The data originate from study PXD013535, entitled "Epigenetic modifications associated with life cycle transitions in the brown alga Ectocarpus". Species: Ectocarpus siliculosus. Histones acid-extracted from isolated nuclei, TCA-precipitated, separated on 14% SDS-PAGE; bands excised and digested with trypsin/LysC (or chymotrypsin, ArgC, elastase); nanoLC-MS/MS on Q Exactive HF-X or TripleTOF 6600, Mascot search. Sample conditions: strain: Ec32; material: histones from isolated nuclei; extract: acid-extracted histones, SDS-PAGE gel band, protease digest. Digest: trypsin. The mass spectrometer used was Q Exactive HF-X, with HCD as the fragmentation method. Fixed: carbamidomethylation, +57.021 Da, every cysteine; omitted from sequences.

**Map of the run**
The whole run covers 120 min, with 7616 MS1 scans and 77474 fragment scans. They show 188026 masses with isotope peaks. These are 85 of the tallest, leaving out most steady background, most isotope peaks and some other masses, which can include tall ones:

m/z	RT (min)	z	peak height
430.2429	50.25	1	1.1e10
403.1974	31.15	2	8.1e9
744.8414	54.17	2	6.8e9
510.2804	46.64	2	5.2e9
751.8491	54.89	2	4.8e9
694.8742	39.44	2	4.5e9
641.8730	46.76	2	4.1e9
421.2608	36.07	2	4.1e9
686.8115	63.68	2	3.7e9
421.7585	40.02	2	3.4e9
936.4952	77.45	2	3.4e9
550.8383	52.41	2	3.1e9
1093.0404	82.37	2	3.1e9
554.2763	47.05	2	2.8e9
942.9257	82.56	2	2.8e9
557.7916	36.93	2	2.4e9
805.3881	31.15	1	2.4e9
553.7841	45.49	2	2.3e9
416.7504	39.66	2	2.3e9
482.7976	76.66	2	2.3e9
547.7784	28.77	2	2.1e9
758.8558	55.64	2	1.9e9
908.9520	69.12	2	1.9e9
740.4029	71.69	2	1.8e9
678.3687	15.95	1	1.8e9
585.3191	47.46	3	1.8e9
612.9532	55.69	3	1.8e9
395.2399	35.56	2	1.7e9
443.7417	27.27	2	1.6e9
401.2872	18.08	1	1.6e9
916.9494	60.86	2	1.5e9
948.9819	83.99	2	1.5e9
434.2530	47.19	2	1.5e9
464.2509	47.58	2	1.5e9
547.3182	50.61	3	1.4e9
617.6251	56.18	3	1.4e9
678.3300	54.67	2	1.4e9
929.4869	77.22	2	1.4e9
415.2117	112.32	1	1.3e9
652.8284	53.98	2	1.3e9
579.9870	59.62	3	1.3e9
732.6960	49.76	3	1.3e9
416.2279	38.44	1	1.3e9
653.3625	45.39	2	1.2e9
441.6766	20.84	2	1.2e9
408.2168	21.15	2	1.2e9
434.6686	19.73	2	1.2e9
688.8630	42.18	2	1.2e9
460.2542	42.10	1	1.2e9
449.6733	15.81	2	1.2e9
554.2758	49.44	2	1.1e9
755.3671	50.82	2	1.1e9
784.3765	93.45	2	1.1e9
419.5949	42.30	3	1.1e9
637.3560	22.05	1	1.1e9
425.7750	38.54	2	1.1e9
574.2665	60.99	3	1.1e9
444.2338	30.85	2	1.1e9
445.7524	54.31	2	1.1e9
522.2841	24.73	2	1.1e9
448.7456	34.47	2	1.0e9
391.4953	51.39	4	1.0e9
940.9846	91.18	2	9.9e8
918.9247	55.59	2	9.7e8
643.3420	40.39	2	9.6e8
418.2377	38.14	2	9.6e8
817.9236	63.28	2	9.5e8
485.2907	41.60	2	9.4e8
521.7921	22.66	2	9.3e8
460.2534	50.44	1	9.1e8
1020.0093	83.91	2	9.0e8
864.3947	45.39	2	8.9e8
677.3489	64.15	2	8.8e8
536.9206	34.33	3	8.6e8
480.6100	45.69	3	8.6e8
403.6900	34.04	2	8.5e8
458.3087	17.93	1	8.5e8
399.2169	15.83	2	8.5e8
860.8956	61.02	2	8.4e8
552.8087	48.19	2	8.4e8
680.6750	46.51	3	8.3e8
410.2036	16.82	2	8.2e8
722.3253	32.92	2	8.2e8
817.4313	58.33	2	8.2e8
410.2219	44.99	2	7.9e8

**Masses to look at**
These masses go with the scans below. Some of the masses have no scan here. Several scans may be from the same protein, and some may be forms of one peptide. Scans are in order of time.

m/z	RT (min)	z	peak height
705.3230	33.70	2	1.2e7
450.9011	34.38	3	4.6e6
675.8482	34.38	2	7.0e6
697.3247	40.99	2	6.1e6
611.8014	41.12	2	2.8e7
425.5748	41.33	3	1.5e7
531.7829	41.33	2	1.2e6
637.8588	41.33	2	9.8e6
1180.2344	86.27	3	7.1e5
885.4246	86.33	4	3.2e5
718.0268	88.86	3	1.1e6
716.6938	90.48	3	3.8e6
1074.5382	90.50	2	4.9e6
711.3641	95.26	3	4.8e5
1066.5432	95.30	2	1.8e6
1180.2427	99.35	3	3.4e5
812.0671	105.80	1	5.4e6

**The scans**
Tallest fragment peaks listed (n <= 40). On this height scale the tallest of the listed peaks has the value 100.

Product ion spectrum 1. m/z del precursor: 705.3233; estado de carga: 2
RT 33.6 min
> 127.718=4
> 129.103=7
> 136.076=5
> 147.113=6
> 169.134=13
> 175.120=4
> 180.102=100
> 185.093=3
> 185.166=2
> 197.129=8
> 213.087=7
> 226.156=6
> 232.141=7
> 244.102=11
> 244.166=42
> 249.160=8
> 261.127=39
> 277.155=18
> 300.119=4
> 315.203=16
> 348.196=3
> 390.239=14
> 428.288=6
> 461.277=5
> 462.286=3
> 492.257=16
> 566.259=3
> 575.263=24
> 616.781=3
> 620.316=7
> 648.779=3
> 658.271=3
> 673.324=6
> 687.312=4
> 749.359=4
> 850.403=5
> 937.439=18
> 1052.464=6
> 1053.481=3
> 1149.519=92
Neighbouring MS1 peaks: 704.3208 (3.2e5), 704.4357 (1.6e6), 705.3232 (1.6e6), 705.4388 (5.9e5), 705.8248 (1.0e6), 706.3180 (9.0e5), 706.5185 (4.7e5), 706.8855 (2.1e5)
Sequence: LM(ox)PDSTEQPYGR 99%
Peak assignments: immonium Y (136.076), y1 (175.120), PD-CO internal (185.093), b2-CH4SO (197.129), PD internal (213.087), y2 (232.141), b2 (261.127), PDS internal (300.119), y4 (492.257), y10-H2O^2 (566.259), y10^2 (575.263), y11-CH4SO^2 (616.781), y5 (620.316), y11^2 (648.779), PDSTEQ internal (658.271), parent-CH4SO^2 (673.324), y6 (749.359), y7 (850.403), y8 (937.439), y9 (1052.464), y10 (1149.519)

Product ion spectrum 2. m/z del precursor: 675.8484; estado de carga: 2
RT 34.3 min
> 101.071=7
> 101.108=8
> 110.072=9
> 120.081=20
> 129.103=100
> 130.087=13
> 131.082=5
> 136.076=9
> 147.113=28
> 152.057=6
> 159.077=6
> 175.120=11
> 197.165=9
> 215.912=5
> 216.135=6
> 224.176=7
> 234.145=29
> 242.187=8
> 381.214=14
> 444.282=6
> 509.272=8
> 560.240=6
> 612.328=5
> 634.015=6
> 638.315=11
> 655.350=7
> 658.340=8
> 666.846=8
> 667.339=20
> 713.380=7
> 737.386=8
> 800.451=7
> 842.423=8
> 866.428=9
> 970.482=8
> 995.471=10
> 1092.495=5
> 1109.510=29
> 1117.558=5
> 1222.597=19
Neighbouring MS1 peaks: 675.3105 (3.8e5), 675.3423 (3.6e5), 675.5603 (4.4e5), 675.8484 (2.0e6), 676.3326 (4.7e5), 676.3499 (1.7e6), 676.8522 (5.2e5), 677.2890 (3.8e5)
Sequence: KLNEEVEQFSK 99%
Peak assignments: immonium Q (101.071), a1 (101.108), immonium F (120.081), y1-H2O (129.103), y1-NH3 (130.087), y1 (147.113), y2-H2O (216.135), b2-H2O (224.176), y2 (234.145), b2 (242.187), y3 (381.214), y4 (509.272), y5 (638.315), parent-H2O^2 (666.846), parent-NH3^2 (667.339), b6 (713.380), y6 (737.386), b7 (842.423), y7 (866.428), b8 (970.482), y8 (995.471), y9-NH3 (1092.495), y9 (1109.510), b9 (1117.558), y10 (1222.597)

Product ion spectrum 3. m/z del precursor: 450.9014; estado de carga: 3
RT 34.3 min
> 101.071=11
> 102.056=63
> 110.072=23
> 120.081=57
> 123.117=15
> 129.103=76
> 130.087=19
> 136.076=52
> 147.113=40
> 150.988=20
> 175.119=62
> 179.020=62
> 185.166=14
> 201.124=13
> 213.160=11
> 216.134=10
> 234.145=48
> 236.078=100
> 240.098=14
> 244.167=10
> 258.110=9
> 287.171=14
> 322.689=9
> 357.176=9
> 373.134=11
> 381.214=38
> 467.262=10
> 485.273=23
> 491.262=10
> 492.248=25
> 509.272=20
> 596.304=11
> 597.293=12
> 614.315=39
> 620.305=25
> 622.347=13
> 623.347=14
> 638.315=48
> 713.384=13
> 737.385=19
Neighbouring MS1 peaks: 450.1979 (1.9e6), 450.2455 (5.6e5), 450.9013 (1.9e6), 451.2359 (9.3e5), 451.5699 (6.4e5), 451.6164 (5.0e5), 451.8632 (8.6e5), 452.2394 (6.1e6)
Same neutral mass as scan 2, at another charge and at about the same time. Shared peaks include that scan's b6, y1, y2, y3, y4, y5 and y6.
Sequence: KLNEEVEQFSK 99%
Peak assignments: immonium Q (101.071), immonium E (102.056), immonium F (120.081), y1-H2O (129.103), y1-NH3 (130.087), y1 (147.113), y2-H2O (216.134), y2 (234.145), EQ-H2O internal (240.098), EQ internal (258.110), LNE internal (357.176), NEE internal (373.134), y3 (381.214), b4-H2O (467.262), b4 (485.273), y4-H2O (491.262), y4-NH3 (492.248), y4 (509.272), b5-H2O (596.304), b5-NH3 (597.293), b5 (614.315), y5-H2O (620.305), y5 (638.315), b6 (713.384), y6 (737.385)

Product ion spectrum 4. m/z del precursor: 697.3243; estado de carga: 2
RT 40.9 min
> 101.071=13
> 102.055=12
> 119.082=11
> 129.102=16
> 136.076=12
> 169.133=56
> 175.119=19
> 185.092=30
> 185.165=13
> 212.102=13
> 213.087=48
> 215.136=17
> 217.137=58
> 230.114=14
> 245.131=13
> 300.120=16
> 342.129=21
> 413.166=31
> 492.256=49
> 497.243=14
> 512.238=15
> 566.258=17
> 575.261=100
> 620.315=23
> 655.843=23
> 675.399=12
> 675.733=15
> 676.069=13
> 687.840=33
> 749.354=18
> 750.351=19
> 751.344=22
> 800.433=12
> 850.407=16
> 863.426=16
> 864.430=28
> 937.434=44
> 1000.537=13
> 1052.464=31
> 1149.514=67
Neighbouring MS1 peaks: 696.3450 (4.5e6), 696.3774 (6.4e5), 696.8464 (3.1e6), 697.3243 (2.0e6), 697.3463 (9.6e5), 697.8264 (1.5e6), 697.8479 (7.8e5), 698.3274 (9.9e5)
Relative to scan 1, the neutral mass is about 16.00 Da lighter. The peaks in common include scan 1's y4, y5, y6, y7, y8, y9, y10 and y10^2. Moved by the same mass: scan 1's b2 to 245.131.
Sequence: LMPDSTEQPYGR 99%
Peak assignments: immonium Q (101.071), immonium E (102.055), immonium Y (136.076), y1 (175.119), PD-CO internal (185.092), PD internal (213.087), a2 (217.137), b2 (245.131), PDS internal (300.120), y4 (492.256), y10-H2O^2 (566.258), y10^2 (575.261), y5 (620.315), y6 (749.354), y7 (850.407), y8 (937.434), y9 (1052.464), y10 (1149.514)

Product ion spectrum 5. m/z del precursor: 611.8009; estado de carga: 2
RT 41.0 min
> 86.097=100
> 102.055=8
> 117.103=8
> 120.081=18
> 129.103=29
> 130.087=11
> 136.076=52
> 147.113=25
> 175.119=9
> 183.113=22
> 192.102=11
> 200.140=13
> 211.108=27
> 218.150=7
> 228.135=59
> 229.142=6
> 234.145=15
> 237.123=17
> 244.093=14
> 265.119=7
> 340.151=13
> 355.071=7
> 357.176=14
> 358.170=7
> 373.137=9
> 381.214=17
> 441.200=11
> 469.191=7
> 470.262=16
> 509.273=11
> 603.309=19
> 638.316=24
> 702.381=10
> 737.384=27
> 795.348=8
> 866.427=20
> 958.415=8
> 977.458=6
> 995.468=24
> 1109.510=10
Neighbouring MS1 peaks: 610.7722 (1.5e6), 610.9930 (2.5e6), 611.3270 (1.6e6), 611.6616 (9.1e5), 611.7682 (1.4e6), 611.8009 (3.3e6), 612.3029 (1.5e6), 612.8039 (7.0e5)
Compared with scan 2, the neutral mass is about 128.10 Da lighter. The peaks in common include scan 2's y2, y3, y4, y5, y6, y7, y8 and y9.
Sequence: LNEEVEQFSK 99%
Peak assignments: immonium L/I (86.097), immonium E (102.055), immonium F (120.081), y1-H2O (129.103), y1-NH3 (130.087), y1 (147.113), a2 (200.140), b2-NH3 (211.108), b2 (228.135), y2 (234.145), NE internal (244.093), b3-NH3 (340.151), b3 (357.176), NEE internal (373.137), y3 (381.214), b4-NH3 (469.191), y4 (509.273), y5 (638.316), y6 (737.384), y7 (866.427), y8-H2O (977.458), y8 (995.468), y9 (1109.510)

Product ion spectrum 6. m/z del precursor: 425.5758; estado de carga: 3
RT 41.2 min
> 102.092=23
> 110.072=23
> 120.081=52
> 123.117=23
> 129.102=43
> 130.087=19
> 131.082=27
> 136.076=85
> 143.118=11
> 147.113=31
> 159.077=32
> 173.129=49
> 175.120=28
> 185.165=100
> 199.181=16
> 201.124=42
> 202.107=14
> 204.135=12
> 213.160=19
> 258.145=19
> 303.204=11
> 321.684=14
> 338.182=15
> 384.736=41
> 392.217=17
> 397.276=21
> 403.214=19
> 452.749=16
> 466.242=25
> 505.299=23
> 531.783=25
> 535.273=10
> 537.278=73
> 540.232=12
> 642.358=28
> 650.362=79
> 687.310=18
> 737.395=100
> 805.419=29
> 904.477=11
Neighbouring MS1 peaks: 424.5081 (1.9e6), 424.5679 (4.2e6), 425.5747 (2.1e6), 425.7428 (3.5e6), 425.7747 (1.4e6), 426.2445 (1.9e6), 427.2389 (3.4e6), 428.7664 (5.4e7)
Sequence: LVSAVYHLSTGK 99%
Peak assignments: immonium H (110.072), y1-H2O (129.102), y1-NH3 (130.087), immonium Y (136.076), y1 (147.113), a2 (185.165), y2 (204.135), b2 (213.160), VSA internal (258.145), y6^2 (321.684), HLS internal (338.182), y4 (392.217), y7^2 (403.214), y8^2 (452.749), y5 (505.299), y10^2 (531.783), y6 (642.358), y7 (805.419)

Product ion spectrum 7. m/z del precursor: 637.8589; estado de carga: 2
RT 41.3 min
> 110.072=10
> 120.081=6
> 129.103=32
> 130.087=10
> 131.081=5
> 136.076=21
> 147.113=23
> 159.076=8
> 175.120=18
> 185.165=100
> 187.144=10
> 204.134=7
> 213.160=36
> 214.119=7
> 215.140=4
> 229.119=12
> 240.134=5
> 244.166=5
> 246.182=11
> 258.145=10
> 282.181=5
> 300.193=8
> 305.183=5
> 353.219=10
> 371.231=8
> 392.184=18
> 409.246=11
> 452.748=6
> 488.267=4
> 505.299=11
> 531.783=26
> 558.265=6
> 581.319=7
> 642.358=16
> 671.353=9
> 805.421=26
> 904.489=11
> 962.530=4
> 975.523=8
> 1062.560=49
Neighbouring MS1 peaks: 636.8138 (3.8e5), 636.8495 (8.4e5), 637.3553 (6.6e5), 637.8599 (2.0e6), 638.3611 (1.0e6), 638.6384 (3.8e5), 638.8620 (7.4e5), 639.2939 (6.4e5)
Same neutral mass as scan 6, in a different charge state and at about the same time. Recurring here: that scan's b2, y1, y2, y5, y6, y7, y8^2 and y10^2.
Sequence: LVSAVYHLSTGK 99%
Peak assignments: immonium H (110.072), y1-H2O (129.103), y1-NH3 (130.087), SA-CO internal (131.081), immonium Y (136.076), y1 (147.113), SA internal (159.076), a2 (185.165), y2 (204.134), b2 (213.160), VSA-H2O internal (240.134), VSA internal (258.145), b3-H2O (282.181), b3 (300.193), y3 (305.183), b4-H2O (353.219), b4 (371.231), y8^2 (452.748), y9^2 (488.267), y5 (505.299), y10^2 (531.783), y11^2 (581.319), y6 (642.358), y7 (805.421), y8 (904.489), y9 (975.523), y10 (1062.560)

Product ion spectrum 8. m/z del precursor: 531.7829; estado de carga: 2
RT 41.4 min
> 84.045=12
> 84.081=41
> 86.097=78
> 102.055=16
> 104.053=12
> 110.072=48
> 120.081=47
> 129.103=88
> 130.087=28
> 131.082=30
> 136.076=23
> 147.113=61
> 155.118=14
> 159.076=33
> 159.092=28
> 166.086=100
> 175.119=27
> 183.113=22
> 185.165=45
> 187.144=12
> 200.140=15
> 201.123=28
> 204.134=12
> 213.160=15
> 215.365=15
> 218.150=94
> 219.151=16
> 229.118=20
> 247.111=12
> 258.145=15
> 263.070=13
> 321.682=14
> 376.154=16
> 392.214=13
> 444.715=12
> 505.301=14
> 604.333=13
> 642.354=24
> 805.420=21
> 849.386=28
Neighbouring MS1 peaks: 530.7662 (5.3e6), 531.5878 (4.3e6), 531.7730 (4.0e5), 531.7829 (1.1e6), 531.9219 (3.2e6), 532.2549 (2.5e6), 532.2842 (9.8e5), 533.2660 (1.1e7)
Relative to scan 7, this peptide measures about 212.15 Da lighter. The two peak together, so the shorter may have broken off the longer in the ion source. The peaks in common include that scan's y1, y2, y5, y6 and y7. Moved by the same mass: scan 7's b4 to 159.076 (b2 here).
Sequence: SAVYHLSTGK 99%
Peak assignments: immonium K-NH3 (84.081), immonium L/I (86.097), immonium H (110.072), y1-H2O (129.103), y1-NH3 (130.087), a2 (131.082), immonium Y (136.076), y1 (147.113), b2 (159.076), y2 (204.134), b3 (258.145), y6^2 (321.682), y4 (392.214), y5 (505.301), y6 (642.354), y7 (805.420)

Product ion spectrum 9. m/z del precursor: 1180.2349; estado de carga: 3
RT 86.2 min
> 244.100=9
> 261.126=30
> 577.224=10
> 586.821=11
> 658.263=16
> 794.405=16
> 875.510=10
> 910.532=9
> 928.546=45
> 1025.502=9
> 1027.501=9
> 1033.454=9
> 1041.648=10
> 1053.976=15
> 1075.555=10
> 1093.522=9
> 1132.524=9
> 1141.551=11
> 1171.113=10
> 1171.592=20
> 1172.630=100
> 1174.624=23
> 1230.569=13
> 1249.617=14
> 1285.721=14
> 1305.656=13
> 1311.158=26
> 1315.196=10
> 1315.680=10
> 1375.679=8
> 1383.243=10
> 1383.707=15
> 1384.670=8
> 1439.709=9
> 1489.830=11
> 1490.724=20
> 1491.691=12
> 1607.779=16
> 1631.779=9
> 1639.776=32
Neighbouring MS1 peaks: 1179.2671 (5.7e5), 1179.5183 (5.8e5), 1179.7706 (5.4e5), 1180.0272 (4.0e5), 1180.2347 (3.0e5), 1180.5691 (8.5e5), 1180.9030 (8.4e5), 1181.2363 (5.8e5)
Sequence: LM(ox)PDSTEQPYGRVPM(ox)DAEGFLPAEGITSLAWK 90%
Peak assignments: b2 (261.126), y11^2 (586.821), y8 (875.510), b19^2 (1053.976), y30^3 (1093.522), y11 (1172.630), y12 (1285.721), y24^2 (1311.158), y26^2 (1439.709), y14 (1489.830), y30^2 (1639.776)

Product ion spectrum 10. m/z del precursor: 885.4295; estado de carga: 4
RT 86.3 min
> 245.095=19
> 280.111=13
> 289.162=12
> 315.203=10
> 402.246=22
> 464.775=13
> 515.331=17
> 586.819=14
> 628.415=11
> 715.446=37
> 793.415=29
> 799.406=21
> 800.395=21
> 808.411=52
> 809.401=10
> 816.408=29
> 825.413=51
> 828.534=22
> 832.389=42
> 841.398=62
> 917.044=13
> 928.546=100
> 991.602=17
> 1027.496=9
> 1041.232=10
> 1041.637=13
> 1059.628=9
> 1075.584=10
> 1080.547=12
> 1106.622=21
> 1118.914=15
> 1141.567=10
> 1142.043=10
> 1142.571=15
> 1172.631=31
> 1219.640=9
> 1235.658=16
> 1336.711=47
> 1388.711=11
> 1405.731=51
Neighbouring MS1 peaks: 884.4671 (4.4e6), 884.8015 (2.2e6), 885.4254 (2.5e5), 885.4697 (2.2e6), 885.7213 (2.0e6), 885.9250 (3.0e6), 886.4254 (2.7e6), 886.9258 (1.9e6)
Sequence: LMPDSTEQPYGRVPM(diox)DAEGFLPAEGITSLAWK 20%; LM(diox)PDSTEQPYGRVPMDAEGFLPAEGITSLAWK 15%
Positional isomers that this scan does not fully resolve.
Peak assignments under the best match: y11^2 (586.819), y10 (1075.584), y11 (1172.631)

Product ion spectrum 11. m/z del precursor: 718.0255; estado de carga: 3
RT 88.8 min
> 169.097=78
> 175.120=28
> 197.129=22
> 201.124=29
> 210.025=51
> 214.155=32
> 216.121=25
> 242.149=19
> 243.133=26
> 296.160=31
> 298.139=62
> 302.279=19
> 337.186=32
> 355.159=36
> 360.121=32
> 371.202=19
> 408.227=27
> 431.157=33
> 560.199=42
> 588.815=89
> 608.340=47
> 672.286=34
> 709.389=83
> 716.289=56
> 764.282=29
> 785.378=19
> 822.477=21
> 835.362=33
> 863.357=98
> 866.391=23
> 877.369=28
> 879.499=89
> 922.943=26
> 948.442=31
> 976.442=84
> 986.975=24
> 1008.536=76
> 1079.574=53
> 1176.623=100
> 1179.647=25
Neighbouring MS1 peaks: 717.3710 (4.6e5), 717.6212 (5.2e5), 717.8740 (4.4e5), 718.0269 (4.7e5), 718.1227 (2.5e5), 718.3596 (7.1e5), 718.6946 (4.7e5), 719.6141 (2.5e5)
Sequence: VPM(ox)DAEGFLPAEGITSLAW(kyn)K 90%
Peak assignments: y2^2 (169.097), b2 (197.129), SL internal (201.124), y5-NH3^2 (296.160), PAE internal (298.139), y2 (337.186), PAEG internal (355.159), PM(ox)D internal (360.121), y3 (408.227), PM(ox)DA internal (431.157), PM(ox)DAE internal (560.199), y11^2 (588.815), y5 (608.340), y6 (709.389), b7 (716.289), y7 (822.477), a8 (835.362), b8 (863.357), y8 (879.499), b9 (976.442), y9 (1008.536), y10 (1079.574), y11 (1176.623)

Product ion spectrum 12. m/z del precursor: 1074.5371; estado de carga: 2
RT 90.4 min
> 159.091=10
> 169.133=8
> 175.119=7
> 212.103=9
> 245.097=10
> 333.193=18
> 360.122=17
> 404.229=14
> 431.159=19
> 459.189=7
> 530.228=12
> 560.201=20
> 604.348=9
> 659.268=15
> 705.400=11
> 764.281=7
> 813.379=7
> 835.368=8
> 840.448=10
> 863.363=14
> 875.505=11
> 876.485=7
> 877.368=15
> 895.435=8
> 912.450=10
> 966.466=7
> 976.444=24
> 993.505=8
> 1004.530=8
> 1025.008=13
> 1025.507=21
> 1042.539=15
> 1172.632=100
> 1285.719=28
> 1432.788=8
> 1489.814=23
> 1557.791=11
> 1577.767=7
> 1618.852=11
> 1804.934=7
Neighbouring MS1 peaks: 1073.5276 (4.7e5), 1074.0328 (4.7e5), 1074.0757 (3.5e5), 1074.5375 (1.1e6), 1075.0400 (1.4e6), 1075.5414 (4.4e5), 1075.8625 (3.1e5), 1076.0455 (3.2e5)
Compared with scan 11, this peptide measures about 4.00 Da lighter. Recurring here: scan 11's b8 and b9. Moved by the same mass: that scan's y2 to 333.193, y3 to 404.229, y5 to 604.348, y6 to 705.400, y8 to 875.505.
Sequence: VPM(ox)DAEGFLPAEGITSLAWK 99%
Peak assignments: immonium W (159.091), a2 (169.133), PM(ox) internal (245.097), y2 (333.193), PM(ox)D internal (360.122), y3 (404.229), PM(ox)DA internal (431.159), b4 (459.189), b5 (530.228), PM(ox)DAE internal (560.201), y5 (604.348), b6 (659.268), y6 (705.400), a8 (835.368), b8 (863.363), y8 (875.505), b9-CH4SO (912.450), b9 (976.444), y9 (1004.530), y19^2 (1025.008), y19^2 isotope (1025.507), parent-CH4SO^2 (1042.539), y11 (1172.632), y12 (1285.719), y13 (1432.788), y14 (1489.814), y15 (1618.852), y17 (1804.934)

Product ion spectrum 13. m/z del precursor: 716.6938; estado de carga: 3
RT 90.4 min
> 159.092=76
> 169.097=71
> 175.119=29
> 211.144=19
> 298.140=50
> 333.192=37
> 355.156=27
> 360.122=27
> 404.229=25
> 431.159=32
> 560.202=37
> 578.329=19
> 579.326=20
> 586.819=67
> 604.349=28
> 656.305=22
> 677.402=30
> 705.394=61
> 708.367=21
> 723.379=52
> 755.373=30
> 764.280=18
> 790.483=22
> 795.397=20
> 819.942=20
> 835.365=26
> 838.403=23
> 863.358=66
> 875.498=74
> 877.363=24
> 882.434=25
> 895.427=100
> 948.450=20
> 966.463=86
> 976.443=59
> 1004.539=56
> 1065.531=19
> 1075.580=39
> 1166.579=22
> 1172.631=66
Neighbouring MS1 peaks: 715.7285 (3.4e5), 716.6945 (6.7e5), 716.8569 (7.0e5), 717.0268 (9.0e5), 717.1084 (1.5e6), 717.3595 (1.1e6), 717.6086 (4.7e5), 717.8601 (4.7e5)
The same neutral mass as scan 12, at another charge and at about the same time. Recurring here: scan 12's b9, y2, y3, y5, y6, y8, y9 and y11.
Sequence: VPM(ox)DAEGFLPAEGITSLAWK 90%
Peak assignments: immonium W (159.092), PA internal (169.097), LP internal (211.144), PAE internal (298.140), y2 (333.192), PM(ox)D internal (360.122), y3 (404.229), PM(ox)DA internal (431.159), PM(ox)DAE internal (560.202), y11^2 (586.819), y5 (604.349), y6 (705.394), a8 (835.365), b8 (863.358), y8 (875.498), a9 (948.450), b9 (976.443), y9 (1004.539), y10 (1075.580), y11 (1172.631)
Further peaks fit a co-eluting peptide: VDWPSAVVEGGSSGSGLLTVAGDGSYQLR (4+), giving y1 (175.119), y4 (579.326), b6 (656.305), y6 (723.379), b7 (755.373), y7 (838.403), y8 (895.427), y9 (966.463), y10 (1065.531), y11 (1166.579)

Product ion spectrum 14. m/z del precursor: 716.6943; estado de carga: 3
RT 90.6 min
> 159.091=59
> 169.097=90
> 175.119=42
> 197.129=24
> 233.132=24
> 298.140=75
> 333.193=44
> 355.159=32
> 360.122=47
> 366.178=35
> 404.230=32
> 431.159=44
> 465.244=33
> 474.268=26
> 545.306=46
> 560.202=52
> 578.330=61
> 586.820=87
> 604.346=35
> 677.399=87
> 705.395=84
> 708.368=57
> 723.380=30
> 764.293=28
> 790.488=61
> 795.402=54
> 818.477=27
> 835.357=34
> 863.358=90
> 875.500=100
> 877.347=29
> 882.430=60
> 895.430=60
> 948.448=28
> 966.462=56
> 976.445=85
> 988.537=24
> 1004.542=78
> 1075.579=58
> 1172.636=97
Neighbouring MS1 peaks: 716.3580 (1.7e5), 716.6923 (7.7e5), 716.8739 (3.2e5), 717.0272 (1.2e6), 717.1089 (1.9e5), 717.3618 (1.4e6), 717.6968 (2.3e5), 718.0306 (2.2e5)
Same neutral mass as scan 12, at another charge and at about the same time. Shared peaks include that scan's b9, y2, y3, y5, y6, y8, y9 and y11.
Sequence: VPM(ox)DAEGFLPAEGITSLAWK 99%
Peak assignments: immonium W (159.091), PA internal (169.097), b2 (197.129), PAE internal (298.140), y2 (333.193), PAEG internal (355.159), PM(ox)D internal (360.122), y3 (404.230), PM(ox)DA internal (431.159), PM(ox)DAE internal (560.202), y11^2 (586.820), y5 (604.346), y6 (705.395), y7 (818.477), b8 (863.358), y8 (875.500), a9 (948.448), b9 (976.445), y9 (1004.542), y10 (1075.579), y11 (1172.636)

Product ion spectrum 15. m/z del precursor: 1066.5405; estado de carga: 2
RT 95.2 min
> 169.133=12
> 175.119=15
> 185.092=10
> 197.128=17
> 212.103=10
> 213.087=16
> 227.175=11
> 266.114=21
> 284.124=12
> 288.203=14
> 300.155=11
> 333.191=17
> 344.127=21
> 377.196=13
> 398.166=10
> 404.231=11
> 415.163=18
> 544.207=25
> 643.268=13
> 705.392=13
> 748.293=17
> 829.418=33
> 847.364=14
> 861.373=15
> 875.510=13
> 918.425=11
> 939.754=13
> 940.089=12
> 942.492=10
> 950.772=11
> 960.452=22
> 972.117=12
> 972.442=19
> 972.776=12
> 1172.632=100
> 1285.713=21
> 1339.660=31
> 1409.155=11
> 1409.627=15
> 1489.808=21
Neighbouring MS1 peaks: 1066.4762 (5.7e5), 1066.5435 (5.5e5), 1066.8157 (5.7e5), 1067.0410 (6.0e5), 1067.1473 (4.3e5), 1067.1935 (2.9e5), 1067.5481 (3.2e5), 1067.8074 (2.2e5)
Relative to scan 13, this peptide measures about 15.99 Da lighter. The peaks in common include that scan's y2, y3, y6, y8 and y11. Moved by the same mass: scan 13's b8 to 847.364, b9 to 960.452.
Sequence: VPMDAEGFLPAEGITSLAWK 90%
Peak assignments: a2 (169.133), b2 (197.128), EGI internal (300.155), y2 (333.191), PMD internal (344.127), y3 (404.231), PMDA internal (415.163), PMDAE internal (544.207), b6 (643.268), y6 (705.392), b8 (847.364), y8 (875.510), b9 (960.452), y11 (1172.632), y12 (1285.713), y14 (1489.808)

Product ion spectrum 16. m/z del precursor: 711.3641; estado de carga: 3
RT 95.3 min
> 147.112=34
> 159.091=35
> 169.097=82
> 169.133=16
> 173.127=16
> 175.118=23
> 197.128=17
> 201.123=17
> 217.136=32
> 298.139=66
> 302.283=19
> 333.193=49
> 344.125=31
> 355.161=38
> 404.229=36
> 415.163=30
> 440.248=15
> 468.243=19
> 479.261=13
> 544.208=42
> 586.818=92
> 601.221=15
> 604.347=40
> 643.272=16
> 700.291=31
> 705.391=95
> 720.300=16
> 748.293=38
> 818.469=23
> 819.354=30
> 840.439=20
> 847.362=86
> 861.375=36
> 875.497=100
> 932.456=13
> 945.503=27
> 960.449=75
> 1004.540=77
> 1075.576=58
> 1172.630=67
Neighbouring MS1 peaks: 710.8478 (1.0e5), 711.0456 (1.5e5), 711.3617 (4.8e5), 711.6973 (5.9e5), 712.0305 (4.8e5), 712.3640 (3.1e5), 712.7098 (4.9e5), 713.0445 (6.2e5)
Same neutral mass as scan 15, in a different charge state and at about the same time. The peaks in common include scan 15's b6, b8, b9, y2, y3, y6, y8 and y11.
Sequence: VPMDAEGFLPAEGITSLAWK 99%
Peak assignments: y1 (147.112), immonium W (159.091), PA internal (169.097), a2 (169.133), SL-CO internal (173.127), b2 (197.128), SL internal (201.123), PAE internal (298.139), y2 (333.193), PMD internal (344.125), PAEG internal (355.161), y3 (404.229), PMDA internal (415.163), PAEGI internal (468.243), PMDAE internal (544.208), y11^2 (586.818), y5 (604.347), b6 (643.272), b7 (700.291), y6 (705.391), y7 (818.469), b8 (847.362), y8 (875.497), a9 (932.456), b9 (960.449), y9 (1004.540), y10 (1075.576), y11 (1172.630)

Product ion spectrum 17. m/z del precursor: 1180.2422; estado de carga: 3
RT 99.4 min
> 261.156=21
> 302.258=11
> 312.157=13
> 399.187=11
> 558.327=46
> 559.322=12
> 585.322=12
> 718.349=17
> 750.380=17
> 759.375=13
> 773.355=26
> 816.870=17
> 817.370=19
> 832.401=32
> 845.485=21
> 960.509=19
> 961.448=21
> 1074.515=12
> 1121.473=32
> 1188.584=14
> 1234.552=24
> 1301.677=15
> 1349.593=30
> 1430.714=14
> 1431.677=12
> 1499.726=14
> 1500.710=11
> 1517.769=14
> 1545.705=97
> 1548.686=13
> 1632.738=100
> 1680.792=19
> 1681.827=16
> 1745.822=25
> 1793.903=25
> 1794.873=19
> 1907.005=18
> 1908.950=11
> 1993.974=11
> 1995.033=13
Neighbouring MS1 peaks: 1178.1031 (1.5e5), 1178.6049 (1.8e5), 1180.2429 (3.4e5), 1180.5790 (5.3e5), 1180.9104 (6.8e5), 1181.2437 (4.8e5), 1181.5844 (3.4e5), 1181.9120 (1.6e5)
Sequence: KEVLDFIDGGNLESYLISPVDLCENCPSLNK 99%
Peak assignments: y2 (261.156), PVD internal (312.157), SPVD internal (399.187), y5 (558.327), b5 (585.322), y6 (718.349), b14-H2O^2 (750.380), b14^2 (759.375), y13^2 (773.355), y14^2 (816.870), y14^2 isotope (817.370), y7 (832.401), b7 (845.485), b8 (960.509), y8 (961.448), y9 (1121.473), b11 (1188.584), y10 (1234.552), b12 (1301.677), y11 (1349.593), b13 (1430.714), b14-H2O (1499.726), b14-NH3 (1500.710), b14 (1517.769), y13 (1545.705), y14 (1632.738), b15 (1680.792), y15 (1745.822), b16 (1793.903), b17 (1907.005), b18 (1993.974)

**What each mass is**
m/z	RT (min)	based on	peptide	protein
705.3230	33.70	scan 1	LM(ox)PDSTEQPYGR	Uncharacterized protein (D7FLH0)
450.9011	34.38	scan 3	KLNEEVEQFSK	Uncharacterized protein (D7FLH0)
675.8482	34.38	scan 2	KLNEEVEQFSK	Uncharacterized protein (D7FLH0)
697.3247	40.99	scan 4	LMPDSTEQPYGR	Uncharacterized protein (D7FLH0)
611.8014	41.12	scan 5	LNEEVEQFSK	Uncharacterized protein (D7FLH0)
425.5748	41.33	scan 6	LVSAVYHLSTGK	Uncharacterized protein (D7FLH0)
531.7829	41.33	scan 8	SAVYHLSTGK	Uncharacterized protein (D7FLH0)
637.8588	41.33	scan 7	LVSAVYHLSTGK	Uncharacterized protein (D7FLH0)
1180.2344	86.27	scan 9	LM(ox)PDSTEQPYGRVPM(ox)DAEGFLPAEGITSLAWK	Uncharacterized protein (D7FLH0)
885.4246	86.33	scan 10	LMPDSTEQPYGRVPM(diox)DAEGFLPAEGITSLAWK (only a guess)	Uncharacterized protein (D7FLH0), if the peptide is right
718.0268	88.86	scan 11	VPM(ox)DAEGFLPAEGITSLAW(kyn)K	Uncharacterized protein (D7FLH0)
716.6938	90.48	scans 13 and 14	VPM(ox)DAEGFLPAEGITSLAWK	Uncharacterized protein (D7FLH0)
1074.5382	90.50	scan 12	VPM(ox)DAEGFLPAEGITSLAWK	Uncharacterized protein (D7FLH0)
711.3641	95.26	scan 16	VPMDAEGFLPAEGITSLAWK	Uncharacterized protein (D7FLH0)
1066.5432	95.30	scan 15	VPMDAEGFLPAEGITSLAWK	Uncharacterized protein (D7FLH0)
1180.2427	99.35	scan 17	KEVLDFIDGGNLESYLISPVDLCENCPSLNK	Uncharacterized protein (D7FLH0)
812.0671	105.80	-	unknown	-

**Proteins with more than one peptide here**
- Scans 1, 2, 3, 4, 5, 6, 7, 8, 9, 11, 12, 13, 14, 15, 16 and 17: 8 peptides of Uncharacterized protein (Esi_0016_0019, D7FLH0). These scans cover residues 349-403 and 408-438 of its 446 residues. Scan 10 may belong here too.